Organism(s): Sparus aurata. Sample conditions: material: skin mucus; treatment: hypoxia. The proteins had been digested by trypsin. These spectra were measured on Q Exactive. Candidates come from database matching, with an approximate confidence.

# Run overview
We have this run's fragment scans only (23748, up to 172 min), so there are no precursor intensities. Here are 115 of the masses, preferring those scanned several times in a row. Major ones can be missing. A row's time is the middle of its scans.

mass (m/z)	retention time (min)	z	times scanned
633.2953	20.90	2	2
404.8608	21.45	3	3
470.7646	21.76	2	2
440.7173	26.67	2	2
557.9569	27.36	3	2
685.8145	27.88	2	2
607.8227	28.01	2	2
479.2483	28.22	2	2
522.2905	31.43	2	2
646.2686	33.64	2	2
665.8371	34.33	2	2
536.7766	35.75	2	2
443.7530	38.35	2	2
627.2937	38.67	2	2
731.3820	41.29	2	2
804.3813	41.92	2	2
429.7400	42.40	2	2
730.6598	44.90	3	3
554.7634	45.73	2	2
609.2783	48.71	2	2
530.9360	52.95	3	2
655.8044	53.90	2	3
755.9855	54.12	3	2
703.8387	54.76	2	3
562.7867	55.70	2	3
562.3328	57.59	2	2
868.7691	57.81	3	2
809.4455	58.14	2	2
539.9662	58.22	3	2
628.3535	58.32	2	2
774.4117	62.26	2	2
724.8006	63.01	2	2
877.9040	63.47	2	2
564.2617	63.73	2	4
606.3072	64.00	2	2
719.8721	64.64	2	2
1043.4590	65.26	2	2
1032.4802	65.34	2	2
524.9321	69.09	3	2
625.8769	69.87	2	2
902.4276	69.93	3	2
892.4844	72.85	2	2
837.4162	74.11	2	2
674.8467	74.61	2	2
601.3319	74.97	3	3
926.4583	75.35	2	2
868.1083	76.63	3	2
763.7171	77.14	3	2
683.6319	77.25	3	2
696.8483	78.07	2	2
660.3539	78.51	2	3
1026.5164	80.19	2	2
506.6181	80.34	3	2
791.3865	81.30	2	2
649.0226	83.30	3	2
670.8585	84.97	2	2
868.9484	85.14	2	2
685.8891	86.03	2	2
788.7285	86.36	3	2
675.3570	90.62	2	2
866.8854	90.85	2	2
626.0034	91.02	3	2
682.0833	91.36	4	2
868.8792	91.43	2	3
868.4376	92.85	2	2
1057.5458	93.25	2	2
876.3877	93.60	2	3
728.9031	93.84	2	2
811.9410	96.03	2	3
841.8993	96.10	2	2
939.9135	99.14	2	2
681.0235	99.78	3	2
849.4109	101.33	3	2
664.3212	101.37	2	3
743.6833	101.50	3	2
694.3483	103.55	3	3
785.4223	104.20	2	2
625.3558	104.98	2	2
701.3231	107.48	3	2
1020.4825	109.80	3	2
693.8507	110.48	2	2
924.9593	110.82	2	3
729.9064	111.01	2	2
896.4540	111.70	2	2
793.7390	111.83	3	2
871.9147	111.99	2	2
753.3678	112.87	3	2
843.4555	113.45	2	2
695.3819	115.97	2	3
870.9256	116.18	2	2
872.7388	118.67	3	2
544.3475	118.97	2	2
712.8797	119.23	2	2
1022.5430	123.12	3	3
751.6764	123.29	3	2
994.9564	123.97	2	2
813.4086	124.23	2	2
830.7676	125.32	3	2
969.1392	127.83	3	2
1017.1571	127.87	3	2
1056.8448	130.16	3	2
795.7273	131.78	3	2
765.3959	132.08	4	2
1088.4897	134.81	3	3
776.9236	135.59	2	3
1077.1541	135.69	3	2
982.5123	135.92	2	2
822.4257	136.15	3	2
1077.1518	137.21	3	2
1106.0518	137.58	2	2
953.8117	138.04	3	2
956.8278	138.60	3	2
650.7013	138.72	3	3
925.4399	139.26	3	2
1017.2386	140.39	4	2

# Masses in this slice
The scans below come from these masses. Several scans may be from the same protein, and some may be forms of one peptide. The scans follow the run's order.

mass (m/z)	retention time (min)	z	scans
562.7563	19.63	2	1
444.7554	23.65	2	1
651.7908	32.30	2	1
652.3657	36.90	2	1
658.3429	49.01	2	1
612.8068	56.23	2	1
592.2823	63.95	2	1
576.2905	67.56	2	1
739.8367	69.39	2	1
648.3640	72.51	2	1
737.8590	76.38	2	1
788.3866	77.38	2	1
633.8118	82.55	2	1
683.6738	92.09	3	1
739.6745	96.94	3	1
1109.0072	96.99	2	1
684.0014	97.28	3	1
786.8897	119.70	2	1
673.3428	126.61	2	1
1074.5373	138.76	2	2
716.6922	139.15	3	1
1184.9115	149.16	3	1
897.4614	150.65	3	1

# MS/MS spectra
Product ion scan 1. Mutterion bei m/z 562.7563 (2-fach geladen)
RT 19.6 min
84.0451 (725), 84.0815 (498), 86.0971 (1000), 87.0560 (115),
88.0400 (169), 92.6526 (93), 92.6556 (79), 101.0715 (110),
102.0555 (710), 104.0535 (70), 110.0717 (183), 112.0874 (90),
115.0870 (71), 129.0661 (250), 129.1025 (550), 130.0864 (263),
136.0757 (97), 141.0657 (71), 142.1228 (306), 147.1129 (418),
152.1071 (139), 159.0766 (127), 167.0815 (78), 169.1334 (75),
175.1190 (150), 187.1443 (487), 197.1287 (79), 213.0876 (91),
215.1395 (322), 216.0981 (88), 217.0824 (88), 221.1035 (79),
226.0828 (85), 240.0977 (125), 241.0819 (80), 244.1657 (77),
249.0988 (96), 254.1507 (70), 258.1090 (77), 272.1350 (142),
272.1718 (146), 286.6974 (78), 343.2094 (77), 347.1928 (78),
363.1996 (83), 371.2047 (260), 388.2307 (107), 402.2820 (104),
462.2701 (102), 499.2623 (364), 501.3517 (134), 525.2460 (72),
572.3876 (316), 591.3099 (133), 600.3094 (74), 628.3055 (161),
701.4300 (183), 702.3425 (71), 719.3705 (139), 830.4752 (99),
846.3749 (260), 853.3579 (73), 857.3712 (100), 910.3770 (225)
Assignment: LTGGGGGMM[+15.9949]AEK
Probability: 40%
Other possibilities: LTGGGGGM[+15.9949]MAEK (confidence 20%)
Same sequence; the site is what is uncertain.
Peak labels, assuming the first: imm(L/I) at 86.0971 | imm(E-H2O) at 84.0451 | imm(E) at 102.0555 | y1-H2O at 129.1025 | imm(K-NH3) at 84.0815 | a2 at 187.1443 | y1 at 147.1129 | b2 at 215.1395 | y1-NH3 at 130.0864 | y10-CH4SO at 846.3749 | y10 at 910.3770 | TGG internal at 216.0981 | b2-H2O at 197.1287 | y3 at 347.1928 | a3 at 244.1657 | y9 at 853.3579 | b3-H2O at 254.1507 | imm(M) at 104.0535

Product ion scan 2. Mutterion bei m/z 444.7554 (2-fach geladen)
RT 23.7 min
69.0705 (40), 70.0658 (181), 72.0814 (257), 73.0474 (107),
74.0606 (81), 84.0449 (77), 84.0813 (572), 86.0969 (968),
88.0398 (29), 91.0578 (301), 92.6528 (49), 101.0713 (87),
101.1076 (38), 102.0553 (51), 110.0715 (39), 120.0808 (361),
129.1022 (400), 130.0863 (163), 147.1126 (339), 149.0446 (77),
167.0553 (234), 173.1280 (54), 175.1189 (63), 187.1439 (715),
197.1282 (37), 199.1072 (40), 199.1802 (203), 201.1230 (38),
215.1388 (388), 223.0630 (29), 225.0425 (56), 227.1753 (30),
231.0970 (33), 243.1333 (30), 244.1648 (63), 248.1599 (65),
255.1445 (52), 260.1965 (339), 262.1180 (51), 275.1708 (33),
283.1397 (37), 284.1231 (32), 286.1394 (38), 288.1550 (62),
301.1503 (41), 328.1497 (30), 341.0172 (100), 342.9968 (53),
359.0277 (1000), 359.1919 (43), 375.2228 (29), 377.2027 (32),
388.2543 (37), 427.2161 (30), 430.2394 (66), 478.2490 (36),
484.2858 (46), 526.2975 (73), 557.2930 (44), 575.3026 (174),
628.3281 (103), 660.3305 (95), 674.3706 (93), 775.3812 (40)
Assignment: TIVPTETK
Probability: 99%
Peak labels: imm(L/I) at 86.0969 | a2 at 187.1439 | imm(K-NH3) at 84.0813 | y1-H2O at 129.1022 | b2 at 215.1388 | y1 at 147.1126 | imm(V) at 72.0814 | imm(P) at 70.0658 | y5 at 575.3026 | y1-NH3 at 130.0863 | y6 at 674.3706 | a1 at 74.0606 | imm(E-H2O) at 84.0449 | y2 at 248.1599 | y5^2 at 288.1550 | imm(E) at 102.0553 | y5-H2O at 557.2930 | y3-H2O at 359.1919 | PT internal at 199.1072 | imm(K) at 101.1076 | b2-H2O at 197.1282 | y4 at 478.2490 | TE internal at 231.0970 | y3 at 377.2027 | VPTE internal at 427.2161 | PTE internal at 328.1497

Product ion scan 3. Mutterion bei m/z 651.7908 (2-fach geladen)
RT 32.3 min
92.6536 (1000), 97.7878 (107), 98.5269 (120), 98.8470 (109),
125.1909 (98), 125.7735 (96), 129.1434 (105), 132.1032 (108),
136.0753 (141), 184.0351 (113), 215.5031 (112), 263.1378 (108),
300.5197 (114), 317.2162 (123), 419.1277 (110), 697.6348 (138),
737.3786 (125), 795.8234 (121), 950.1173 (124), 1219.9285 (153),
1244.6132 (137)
Assignment: SEFDSIM[+15.9949]C[+57.0215]LGK
Probability: 60%
Peak labels: y6 at 737.3786 | y3 at 317.2162

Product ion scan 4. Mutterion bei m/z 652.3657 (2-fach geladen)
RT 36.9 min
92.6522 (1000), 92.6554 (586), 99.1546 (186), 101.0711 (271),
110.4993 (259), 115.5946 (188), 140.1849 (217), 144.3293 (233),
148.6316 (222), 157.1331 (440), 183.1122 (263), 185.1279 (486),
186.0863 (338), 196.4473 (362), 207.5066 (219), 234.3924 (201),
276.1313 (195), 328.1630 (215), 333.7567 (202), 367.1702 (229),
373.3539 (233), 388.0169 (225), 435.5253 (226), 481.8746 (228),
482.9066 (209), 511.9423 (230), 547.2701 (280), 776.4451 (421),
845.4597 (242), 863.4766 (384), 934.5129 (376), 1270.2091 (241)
Assignment: LAGQASSSTLQIK
Probability: 90%
Peak labels: b2 at 185.1279 | a2 at 157.1331 | y7 at 776.4451 | y8 at 863.4766 | y9 at 934.5129 | imm(Q) at 101.0711 | y8-H2O at 845.4597 | AGQA internal at 328.1630

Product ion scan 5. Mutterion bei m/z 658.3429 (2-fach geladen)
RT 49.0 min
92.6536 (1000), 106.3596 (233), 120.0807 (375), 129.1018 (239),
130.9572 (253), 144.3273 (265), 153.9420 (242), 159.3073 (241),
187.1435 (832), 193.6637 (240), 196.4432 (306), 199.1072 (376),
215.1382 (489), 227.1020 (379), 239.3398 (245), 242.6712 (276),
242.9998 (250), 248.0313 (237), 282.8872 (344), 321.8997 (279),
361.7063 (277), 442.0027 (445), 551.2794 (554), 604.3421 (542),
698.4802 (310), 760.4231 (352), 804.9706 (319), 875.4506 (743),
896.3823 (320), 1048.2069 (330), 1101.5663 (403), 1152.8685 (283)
Assignment: ITPEDGVTTLNR
Probability: 90%
Peak labels: a2 at 187.1435 | y8 at 875.4506 | y10^2 at 551.2794 | y5 at 604.3421 | b2 at 215.1382 | y10 at 1101.5663 | y7 at 760.4231

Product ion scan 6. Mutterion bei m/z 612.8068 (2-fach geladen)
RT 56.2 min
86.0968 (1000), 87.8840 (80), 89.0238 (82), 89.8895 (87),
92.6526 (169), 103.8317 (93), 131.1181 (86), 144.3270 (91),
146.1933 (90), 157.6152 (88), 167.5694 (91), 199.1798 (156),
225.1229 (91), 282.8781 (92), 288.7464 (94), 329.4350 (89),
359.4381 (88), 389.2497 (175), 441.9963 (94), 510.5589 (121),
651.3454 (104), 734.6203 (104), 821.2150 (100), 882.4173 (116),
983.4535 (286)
Assignment: IQTAC[+57.0215]FDTIR
Probability: 90%
Peak labels: imm(L/I) at 86.0968 | y8 at 983.4535 | y3 at 389.2497 | y7 at 882.4173 | y5 at 651.3454 | b2-NH3 at 225.1229

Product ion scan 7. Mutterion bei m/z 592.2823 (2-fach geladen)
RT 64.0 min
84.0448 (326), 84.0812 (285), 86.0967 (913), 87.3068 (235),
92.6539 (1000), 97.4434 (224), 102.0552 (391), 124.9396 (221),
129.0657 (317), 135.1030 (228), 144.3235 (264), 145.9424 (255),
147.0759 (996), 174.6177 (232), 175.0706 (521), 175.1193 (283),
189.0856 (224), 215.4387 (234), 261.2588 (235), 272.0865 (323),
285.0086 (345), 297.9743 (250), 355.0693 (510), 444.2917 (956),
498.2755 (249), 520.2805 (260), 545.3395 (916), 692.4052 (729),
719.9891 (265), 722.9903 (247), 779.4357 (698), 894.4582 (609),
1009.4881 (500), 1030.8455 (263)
Assignment: SSDDSFTGLVR
Probability: 99%
Peak labels: a2 at 147.0759 | y4 at 444.2917 | y5 at 545.3395 | imm(L/I) at 86.0967 | y6 at 692.4052 | y7 at 779.4357 | y8 at 894.4582 | b2 at 175.0706 | y9 at 1009.4881 | b3-H2O at 272.0865 | y1 at 175.1193

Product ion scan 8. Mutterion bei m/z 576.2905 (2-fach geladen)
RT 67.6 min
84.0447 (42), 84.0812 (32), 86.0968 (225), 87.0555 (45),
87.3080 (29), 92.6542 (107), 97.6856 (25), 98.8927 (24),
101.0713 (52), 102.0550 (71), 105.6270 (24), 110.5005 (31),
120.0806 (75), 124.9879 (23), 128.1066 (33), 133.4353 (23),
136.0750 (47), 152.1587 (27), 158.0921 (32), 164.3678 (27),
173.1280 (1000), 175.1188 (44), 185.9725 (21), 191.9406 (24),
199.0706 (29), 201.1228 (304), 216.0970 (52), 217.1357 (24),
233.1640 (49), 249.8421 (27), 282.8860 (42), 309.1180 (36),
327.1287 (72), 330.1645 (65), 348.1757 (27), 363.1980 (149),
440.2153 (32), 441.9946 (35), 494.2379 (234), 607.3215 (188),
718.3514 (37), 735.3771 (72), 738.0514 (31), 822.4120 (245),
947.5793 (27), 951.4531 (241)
Assignment: SLESQLMSTR
Probability: 99%
Peak labels: a2 at 173.1280 | b2 at 201.1228 | y7 at 822.4120 | y8 at 951.4531 | y4 at 494.2379 | imm(L/I) at 86.0968 | y5 at 607.3215 | y3 at 363.1980 | y6 at 735.3771 | imm(E) at 102.0550 | b3 at 330.1645 | SQ internal at 216.0970 | imm(Q) at 101.0713 | y1 at 175.1188 | imm(E-H2O) at 84.0447 | y6-NH3 at 718.3514 | y1-NH3 at 158.0921

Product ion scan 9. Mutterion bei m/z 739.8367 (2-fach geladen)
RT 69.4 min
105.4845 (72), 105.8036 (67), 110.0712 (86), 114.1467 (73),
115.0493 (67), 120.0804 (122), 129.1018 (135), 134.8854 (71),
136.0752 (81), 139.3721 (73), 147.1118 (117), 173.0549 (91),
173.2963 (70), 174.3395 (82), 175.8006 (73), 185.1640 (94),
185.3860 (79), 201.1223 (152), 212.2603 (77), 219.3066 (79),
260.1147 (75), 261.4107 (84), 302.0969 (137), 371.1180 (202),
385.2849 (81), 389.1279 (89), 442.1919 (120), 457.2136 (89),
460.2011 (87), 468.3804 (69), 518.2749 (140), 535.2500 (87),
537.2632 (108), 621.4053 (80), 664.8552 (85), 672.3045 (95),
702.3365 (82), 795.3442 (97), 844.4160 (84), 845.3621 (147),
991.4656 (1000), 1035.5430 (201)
Assignment: N[+0.9840]GESVPVEEQFDK
Probability: 98%
Peak labels: y8 at 991.4656 | b4-H2O at 371.1180 | b3 at 302.0969 | y1-H2O at 129.1018 | imm(F) at 120.0804 | y1 at 147.1118 | y4 at 537.2632 | y6 at 795.3442 | b2 at 173.0549 | b4 at 389.1279

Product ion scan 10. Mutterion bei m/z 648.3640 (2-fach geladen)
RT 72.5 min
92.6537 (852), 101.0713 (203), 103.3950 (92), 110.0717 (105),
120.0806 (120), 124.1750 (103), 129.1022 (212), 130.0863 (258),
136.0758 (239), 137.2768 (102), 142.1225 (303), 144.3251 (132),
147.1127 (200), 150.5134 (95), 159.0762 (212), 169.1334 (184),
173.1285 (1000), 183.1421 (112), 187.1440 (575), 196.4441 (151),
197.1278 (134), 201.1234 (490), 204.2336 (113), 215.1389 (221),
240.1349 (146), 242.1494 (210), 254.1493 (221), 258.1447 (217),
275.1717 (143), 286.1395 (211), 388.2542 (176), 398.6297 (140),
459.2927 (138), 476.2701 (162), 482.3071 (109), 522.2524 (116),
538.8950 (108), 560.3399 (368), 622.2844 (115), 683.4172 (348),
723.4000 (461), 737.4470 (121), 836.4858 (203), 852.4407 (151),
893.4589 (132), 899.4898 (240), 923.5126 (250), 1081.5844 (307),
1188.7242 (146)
Assignment: LTGTSLYTALQK
Probability: 99%
Peak labels: a2 at 187.1440 | y6 at 723.4000 | y5 at 560.3399 | y10 at 1081.5844 | y1-NH3 at 130.0863 | y8 at 923.5126 | imm(Y) at 136.0758 | b3-H2O at 254.1493 | b2 at 215.1389 | y2-NH3 at 258.1447 | y1-H2O at 129.1022 | imm(Q) at 101.0713 | y7 at 836.4858 | y1 at 147.1127 | y3 at 388.2542 | y2 at 275.1717 | y4 at 459.2927 | b2-H2O at 197.1278

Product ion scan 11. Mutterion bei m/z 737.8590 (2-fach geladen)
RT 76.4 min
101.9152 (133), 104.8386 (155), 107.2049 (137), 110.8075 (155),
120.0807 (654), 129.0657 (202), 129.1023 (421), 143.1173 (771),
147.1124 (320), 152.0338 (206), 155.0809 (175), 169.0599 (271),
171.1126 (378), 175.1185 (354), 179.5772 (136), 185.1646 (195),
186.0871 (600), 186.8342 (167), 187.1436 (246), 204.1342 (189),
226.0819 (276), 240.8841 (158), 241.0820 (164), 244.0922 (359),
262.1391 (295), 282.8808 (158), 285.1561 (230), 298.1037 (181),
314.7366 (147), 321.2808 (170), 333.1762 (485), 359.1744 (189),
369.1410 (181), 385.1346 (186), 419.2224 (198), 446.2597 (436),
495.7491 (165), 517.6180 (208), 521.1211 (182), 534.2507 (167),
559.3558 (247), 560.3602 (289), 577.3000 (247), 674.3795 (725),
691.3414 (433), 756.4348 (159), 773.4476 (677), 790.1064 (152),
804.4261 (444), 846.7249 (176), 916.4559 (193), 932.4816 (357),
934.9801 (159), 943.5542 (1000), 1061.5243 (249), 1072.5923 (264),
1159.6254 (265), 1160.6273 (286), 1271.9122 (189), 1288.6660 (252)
Assignment: GLNEEQLNMLADK
Probability: 90%
Peak labels: a2 at 143.1173 | y3 at 333.1762 | y7 at 804.4261 | y4 at 446.2597 | y6 at 691.3414 | y1-H2O at 129.1023 | b2 at 171.1126 | y8 at 932.4816 | y1 at 147.1124 | y2 at 262.1391 | y9 at 1061.5243 | y5 at 577.3000 | b3 at 285.1561 | LNM internal at 359.1744
Likely interfering peptide: GQESEGLVDASIIR, charge 2, m/z 737.38; its peaks: y1 at 175.1185 | b2 at 186.0871 | y5 at 559.3558 | y6 at 674.3795 | y7 at 773.4476 | y9 at 943.5542 | y10 at 1072.5923 | y11 at 1159.6254 | y12 at 1288.6660

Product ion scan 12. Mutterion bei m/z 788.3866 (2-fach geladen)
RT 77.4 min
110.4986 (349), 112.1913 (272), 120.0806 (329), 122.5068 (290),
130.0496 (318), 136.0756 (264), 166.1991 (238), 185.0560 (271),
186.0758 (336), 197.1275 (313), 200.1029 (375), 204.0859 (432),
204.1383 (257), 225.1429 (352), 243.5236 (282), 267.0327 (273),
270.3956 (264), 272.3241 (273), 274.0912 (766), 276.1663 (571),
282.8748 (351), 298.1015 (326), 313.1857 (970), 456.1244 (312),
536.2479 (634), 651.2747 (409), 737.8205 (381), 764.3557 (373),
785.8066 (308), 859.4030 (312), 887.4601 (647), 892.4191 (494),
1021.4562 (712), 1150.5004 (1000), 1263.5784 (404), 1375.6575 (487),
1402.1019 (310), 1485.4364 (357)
Assignment: IAQLEEQLDMETR
Probability: 99%
Peak labels: y9 at 1150.5004 | b3 at 313.1857 | y8 at 1021.4562 | y4 at 536.2479 | y2 at 276.1663 | y7 at 892.4191 | y5 at 651.2747 | y10 at 1263.5784 | y6 at 764.3557

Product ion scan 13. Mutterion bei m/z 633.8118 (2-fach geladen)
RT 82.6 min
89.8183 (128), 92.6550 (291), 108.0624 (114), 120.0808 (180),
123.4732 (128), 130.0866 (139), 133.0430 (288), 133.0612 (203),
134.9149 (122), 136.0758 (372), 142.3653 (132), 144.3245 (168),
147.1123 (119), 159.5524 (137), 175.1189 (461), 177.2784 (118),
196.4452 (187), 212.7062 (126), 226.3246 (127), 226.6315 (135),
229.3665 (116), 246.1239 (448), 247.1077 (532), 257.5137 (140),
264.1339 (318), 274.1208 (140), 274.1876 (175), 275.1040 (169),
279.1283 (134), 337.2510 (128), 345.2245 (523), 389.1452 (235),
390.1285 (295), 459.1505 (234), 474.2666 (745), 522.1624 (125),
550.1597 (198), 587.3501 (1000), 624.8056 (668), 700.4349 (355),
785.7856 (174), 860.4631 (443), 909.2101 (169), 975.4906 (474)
Assignment: QYDC[+57.0215]LLEAVR
Probability: 99%
Peak labels: y5 at 587.3501 | y4 at 474.2666 | precursor-H2O^2 at 624.8056 | y3 at 345.2245 | y8 at 975.4906 | y1 at 175.1189 | y7 at 860.4631 | imm(Y) at 136.0758 | y6 at 700.4349 | a2 at 264.1339 | b3-NH3 at 390.1285 | imm(C(cam)) at 133.0430 | b3-H2O at 389.1452 | b4-NH3 at 550.1597 | y2 at 274.1876 | b2-NH3 at 275.1040 | b2-H2O at 274.1208

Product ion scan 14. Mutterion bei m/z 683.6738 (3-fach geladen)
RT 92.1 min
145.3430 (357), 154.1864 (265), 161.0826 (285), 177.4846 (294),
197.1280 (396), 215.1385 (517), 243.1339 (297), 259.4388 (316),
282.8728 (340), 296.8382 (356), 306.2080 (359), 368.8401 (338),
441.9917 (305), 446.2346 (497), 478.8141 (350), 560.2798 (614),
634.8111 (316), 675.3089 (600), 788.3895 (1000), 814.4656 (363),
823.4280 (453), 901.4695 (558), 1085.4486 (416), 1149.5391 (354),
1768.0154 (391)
Assignment: ELLVRDDC[+57.0215]FILDNGANGK
Probability: 90%
Peak labels: y8 at 788.3895 | y6 at 560.2798 | y7 at 675.3089 | y9 at 901.4695 | a2 at 215.1385 | y5 at 446.2346 | b7-H2O at 823.4280 | b2 at 243.1339

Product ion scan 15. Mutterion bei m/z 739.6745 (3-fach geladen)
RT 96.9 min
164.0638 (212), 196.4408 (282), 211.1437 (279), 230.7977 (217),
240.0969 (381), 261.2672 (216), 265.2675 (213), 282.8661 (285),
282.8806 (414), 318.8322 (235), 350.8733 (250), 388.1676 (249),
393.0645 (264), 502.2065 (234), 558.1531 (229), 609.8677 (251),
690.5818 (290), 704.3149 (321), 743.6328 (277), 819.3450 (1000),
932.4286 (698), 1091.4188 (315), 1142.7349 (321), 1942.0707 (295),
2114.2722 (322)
Assignment: MQQNIGDLEQQLDEEEAAR
Probability: 90%
Peak labels: y7 at 819.3450 | y8 at 932.4286 | y6 at 704.3149 | b3 at 388.1676 | b4 at 502.2065

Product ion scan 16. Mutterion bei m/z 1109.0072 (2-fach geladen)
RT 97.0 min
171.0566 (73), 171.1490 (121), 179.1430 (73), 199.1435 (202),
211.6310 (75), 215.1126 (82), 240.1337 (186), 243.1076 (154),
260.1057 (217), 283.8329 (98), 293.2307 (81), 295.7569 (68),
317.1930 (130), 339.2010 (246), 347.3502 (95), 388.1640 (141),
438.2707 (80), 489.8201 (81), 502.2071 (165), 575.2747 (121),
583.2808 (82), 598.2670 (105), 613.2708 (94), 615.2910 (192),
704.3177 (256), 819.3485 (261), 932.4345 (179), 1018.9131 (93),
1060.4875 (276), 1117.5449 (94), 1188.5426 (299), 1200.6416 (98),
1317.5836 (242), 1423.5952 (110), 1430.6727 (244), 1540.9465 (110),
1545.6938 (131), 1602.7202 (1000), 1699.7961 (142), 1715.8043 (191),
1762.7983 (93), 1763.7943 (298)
The same neutral mass as scan 15, in a different charge state and at about the same time. Shared peaks include scan 15's b3, b4, y6, y7 and y8.
Assignment: MQQNIGDLEQQLDEEEAAR
Probability: 99%
Peak labels: y14 at 1602.7202 | y10 at 1188.5426 | y9 at 1060.4875 | y7 at 819.3485 | y6 at 704.3177 | y12 at 1430.6727 | y11 at 1317.5836 | b2 at 260.1057 | b5 at 615.2910 | y15 at 1715.8043 | y8 at 932.4345 | b4 at 502.2071 | QN internal at 243.1076 | b3 at 388.1640 | y13 at 1545.6938 | y3 at 317.1930 | y5 at 575.2747 | b5-NH3 at 598.2670 | QN-CO internal at 215.1126

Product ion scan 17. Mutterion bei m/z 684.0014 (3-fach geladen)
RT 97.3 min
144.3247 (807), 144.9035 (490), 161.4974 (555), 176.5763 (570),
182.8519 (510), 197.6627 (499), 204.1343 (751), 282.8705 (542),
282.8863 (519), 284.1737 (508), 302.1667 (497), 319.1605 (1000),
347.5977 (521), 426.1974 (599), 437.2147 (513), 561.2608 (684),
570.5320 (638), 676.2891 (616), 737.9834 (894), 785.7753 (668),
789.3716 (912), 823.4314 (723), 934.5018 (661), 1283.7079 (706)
Against scan 14, this peptide measures about 0.98 Da heavier. Moved by the same mass: that scan's y6 to 561.2608, y7 to 676.2891, y8 to 789.3716.
Assignment: ELLVRDDC[+57.0215]FILDNGAN[+0.9840]GK
Probability: 85%
Peak labels: y3 at 319.1605 | y8 at 789.3716 | y2 at 204.1343 | b7-H2O at 823.4314 | y6 at 561.2608 | y7 at 676.2891

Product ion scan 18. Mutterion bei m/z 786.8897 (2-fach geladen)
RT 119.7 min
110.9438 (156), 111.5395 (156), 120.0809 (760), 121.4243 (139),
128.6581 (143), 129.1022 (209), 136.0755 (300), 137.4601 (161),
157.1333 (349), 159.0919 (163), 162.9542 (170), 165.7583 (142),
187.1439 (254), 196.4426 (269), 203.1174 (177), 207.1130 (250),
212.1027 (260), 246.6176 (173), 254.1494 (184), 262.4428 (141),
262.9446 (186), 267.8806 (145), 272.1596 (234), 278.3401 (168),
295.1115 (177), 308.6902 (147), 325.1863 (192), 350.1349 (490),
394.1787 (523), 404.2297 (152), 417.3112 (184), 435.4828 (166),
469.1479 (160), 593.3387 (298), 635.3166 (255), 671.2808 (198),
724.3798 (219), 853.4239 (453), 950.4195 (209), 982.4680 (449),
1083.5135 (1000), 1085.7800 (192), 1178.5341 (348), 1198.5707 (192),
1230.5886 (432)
Assignment: LASAFTEEMAALYR
Probability: 99%
Peak labels: y9 at 1083.5135 | imm(F) at 120.0809 | y7 at 853.4239 | y8 at 982.4680 | y10 at 1230.5886 | a2 at 157.1333 | imm(Y) at 136.0755 | y5 at 593.3387 | b3 at 272.1596 | y6 at 724.3798 | b4-H2O at 325.1863 | b3-H2O at 254.1494

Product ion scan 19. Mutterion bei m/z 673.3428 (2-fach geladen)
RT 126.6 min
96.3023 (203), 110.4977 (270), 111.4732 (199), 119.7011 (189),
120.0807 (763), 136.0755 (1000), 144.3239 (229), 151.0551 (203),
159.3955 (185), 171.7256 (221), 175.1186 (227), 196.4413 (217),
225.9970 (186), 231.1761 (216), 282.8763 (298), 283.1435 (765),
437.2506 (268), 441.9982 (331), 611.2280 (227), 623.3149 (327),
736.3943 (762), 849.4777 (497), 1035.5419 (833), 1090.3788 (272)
Assignment: YFGELLADVYR
Probability: 99%
Peak labels: imm(Y) at 136.0755 | y9 at 1035.5419 | a2 at 283.1435 | imm(F) at 120.0807 | y6 at 736.3943 | y7 at 849.4777 | y5 at 623.3149 | y3 at 437.2506 | y1 at 175.1186

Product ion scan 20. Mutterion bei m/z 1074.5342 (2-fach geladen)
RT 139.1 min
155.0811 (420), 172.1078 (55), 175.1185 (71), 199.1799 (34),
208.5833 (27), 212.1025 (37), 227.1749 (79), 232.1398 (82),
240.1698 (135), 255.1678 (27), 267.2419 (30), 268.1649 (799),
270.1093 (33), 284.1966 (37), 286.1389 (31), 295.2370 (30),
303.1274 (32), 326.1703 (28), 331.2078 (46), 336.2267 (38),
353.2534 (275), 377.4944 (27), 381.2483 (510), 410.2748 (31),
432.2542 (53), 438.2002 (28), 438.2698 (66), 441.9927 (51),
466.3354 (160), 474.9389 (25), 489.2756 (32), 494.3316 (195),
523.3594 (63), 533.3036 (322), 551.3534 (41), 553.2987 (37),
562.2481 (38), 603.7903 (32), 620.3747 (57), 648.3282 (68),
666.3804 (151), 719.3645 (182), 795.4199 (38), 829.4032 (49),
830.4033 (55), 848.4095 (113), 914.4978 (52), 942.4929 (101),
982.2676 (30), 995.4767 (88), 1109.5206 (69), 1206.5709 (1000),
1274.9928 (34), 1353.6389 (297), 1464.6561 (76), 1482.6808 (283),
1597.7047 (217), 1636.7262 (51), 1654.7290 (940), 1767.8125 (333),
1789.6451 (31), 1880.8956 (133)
Assignment: PGILLGDEFPNFEADTTVGR
Probability: 99%
Peak labels: y11 at 1206.5709 | y15 at 1654.7290 | b3 at 268.1649 | b4 at 381.2483 | b2 at 155.0811 | y16 at 1767.8125 | y5 at 533.3036 | y12 at 1353.6389 | y13 at 1482.6808 | a4 at 353.2534 | y14 at 1597.7047 | b5 at 494.3316 | y7 at 719.3645 | a5 at 466.3354 | b7 at 666.3804 | a3 at 240.1698 | y17 at 1880.8956 | y8 at 848.4095 | b9 at 942.4929 | y9 at 995.4767 | y2 at 232.1398 | IL internal at 227.1749 | y1 at 175.1185 | y10 at 1109.5206 | y6 at 648.3282 | a6 at 523.3594 | y8-H2O at 830.4033 | y4 at 432.2542 | a9 at 914.4978 | y15-H2O at 1636.7262 | y3 at 331.2078 | b6 at 551.3534 | b8 at 795.4199 | GIL internal at 284.1966 | PN internal at 212.1025 | IL-CO internal at 199.1799 | y11^2 at 603.7903 | LGD internal at 286.1389

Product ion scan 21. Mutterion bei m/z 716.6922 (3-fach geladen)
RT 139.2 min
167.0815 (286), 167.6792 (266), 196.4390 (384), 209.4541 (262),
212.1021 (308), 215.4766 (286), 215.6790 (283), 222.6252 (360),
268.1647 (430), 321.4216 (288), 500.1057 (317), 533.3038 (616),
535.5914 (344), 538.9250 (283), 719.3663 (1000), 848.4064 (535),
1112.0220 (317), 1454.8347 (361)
The same neutral mass as scan 20, at another charge and at about the same time. Recurring here: scan 20's b3, y5, y7 and y8.
Assignment: PGILLGDEFPNFEADTTVGR
Probability: 60%
Peak labels: y7 at 719.3663 | y5 at 533.3038 | y8 at 848.4064 | b3 at 268.1647

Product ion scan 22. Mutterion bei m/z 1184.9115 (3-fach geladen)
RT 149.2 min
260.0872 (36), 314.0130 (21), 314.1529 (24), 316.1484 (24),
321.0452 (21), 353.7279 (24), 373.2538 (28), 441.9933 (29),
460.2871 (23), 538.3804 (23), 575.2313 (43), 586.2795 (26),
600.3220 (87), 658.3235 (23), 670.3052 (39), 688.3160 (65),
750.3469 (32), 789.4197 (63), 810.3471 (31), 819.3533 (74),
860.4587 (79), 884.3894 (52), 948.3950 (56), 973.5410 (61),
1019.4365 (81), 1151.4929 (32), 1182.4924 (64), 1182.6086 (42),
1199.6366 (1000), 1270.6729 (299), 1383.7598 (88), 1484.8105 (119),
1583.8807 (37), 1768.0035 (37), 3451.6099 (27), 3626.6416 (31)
Assignment: SGDISDLMEAYGSLDNVAMVTLAPELANSQSVVR
Probability: 99%
Peak labels: y11 at 1199.6366 | y12 at 1270.6729 | y14 at 1484.8105 | y13 at 1383.7598 | y11^2 at 600.3220 | b10 at 1019.4365 | y8 at 860.4587 | b8 at 819.3533 | b7 at 688.3160 | b11 at 1182.4924 | y7 at 789.4197 | y9 at 973.5410 | b9 at 948.3950 | b6 at 575.2313 | y11-NH3 at 1182.6086 | b7-H2O at 670.3052 | y15 at 1583.8807 | b3 at 260.0872 | y3 at 373.2538 | DIS internal at 316.1484 | y4 at 460.2871

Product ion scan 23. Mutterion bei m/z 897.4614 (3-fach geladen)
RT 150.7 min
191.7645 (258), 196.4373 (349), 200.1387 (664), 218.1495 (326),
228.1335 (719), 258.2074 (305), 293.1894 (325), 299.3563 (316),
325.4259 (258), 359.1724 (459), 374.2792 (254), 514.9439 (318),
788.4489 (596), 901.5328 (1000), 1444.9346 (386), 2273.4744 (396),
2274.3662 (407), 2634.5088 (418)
Assignment: NLMNLFAEVSAENDQLLSQLEIAK
Probability: 60%
Peak labels: y8 at 901.5328 | b2 at 228.1335 | a2 at 200.1387 | y7 at 788.4489 | b3 at 359.1724 | y2 at 218.1495

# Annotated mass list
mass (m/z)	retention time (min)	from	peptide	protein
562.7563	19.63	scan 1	LTGGGGGMM[+15.9949]AEK (only a guess)	SRP68, if the peptide is right
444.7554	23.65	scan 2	TIVPTETK	HMGCL
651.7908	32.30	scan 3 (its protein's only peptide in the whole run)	SEFDSIM[+15.9949]C[+57.0215]LGK (uncertain)	non-specific serine/threonine protein kinase (A0A671VHS5), if the peptide is right (rests on one peptide)
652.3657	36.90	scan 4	LAGQASSSTLQIK	pof1b
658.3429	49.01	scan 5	ITPEDGVTTLNR	PRKCD
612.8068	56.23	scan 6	IQTAC[+57.0215]FDTIR	IDH3A
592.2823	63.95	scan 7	SSDDSFTGLVR	LLGL2
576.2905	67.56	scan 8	SLESQLMSTR	pof1b
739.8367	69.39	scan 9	N[+0.9840]GESVPVEEQFDK	KIF5B
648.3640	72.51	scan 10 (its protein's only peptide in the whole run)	LTGTSLYTALQK	anxa14 (rests on one peptide)
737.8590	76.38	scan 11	GLNEEQLNMLADK	STAT1
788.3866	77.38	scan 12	IAQLEEQLDMETR	MYH9
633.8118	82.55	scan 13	QYDC[+57.0215]LLEAVR	pof1b
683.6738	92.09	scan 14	ELLVRDDC[+57.0215]FILDNGANGK	CAPG
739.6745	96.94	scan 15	MQQNIGDLEQQLDEEEAAR	MYH9
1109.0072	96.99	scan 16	MQQNIGDLEQQLDEEEAAR	MYH9
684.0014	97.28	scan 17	ELLVRDDC[+57.0215]FILDNGAN[+0.9840]GK	CAPG
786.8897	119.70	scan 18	LASAFTEEMAALYR	SRP68
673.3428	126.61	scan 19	YFGELLADVYR	pof1b
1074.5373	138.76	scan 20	PGILLGDEFPNFEADTTVGR	prdx6
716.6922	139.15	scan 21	PGILLGDEFPNFEADTTVGR (uncertain)	prdx6, if the peptide is right
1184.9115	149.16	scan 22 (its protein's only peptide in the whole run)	SGDISDLMEAYGSLDNVAMVTLAPELANSQSVVR	AMDHD2 (rests on one peptide)
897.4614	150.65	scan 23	NLMNLFAEVSAENDQLLSQLEIAK (uncertain)	Envoplakin-like (A0A671U1Y1), if the peptide is right

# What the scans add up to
- Scans 4, 8, 13 and 19: 4 peptides of POF1B helix-loop-helix domain-containing protein (pof1b, A0A671VT07). These scans cover residues 5-15, 125-134, 153-162 and 193-205 of its 348 residues.
- Scans 12, 15 and 16: 2 peptides of Myosin-9 (MYH9, A0A671YF98). These scans cover residues 950-968 and 1820-1832 of its 1961 residues.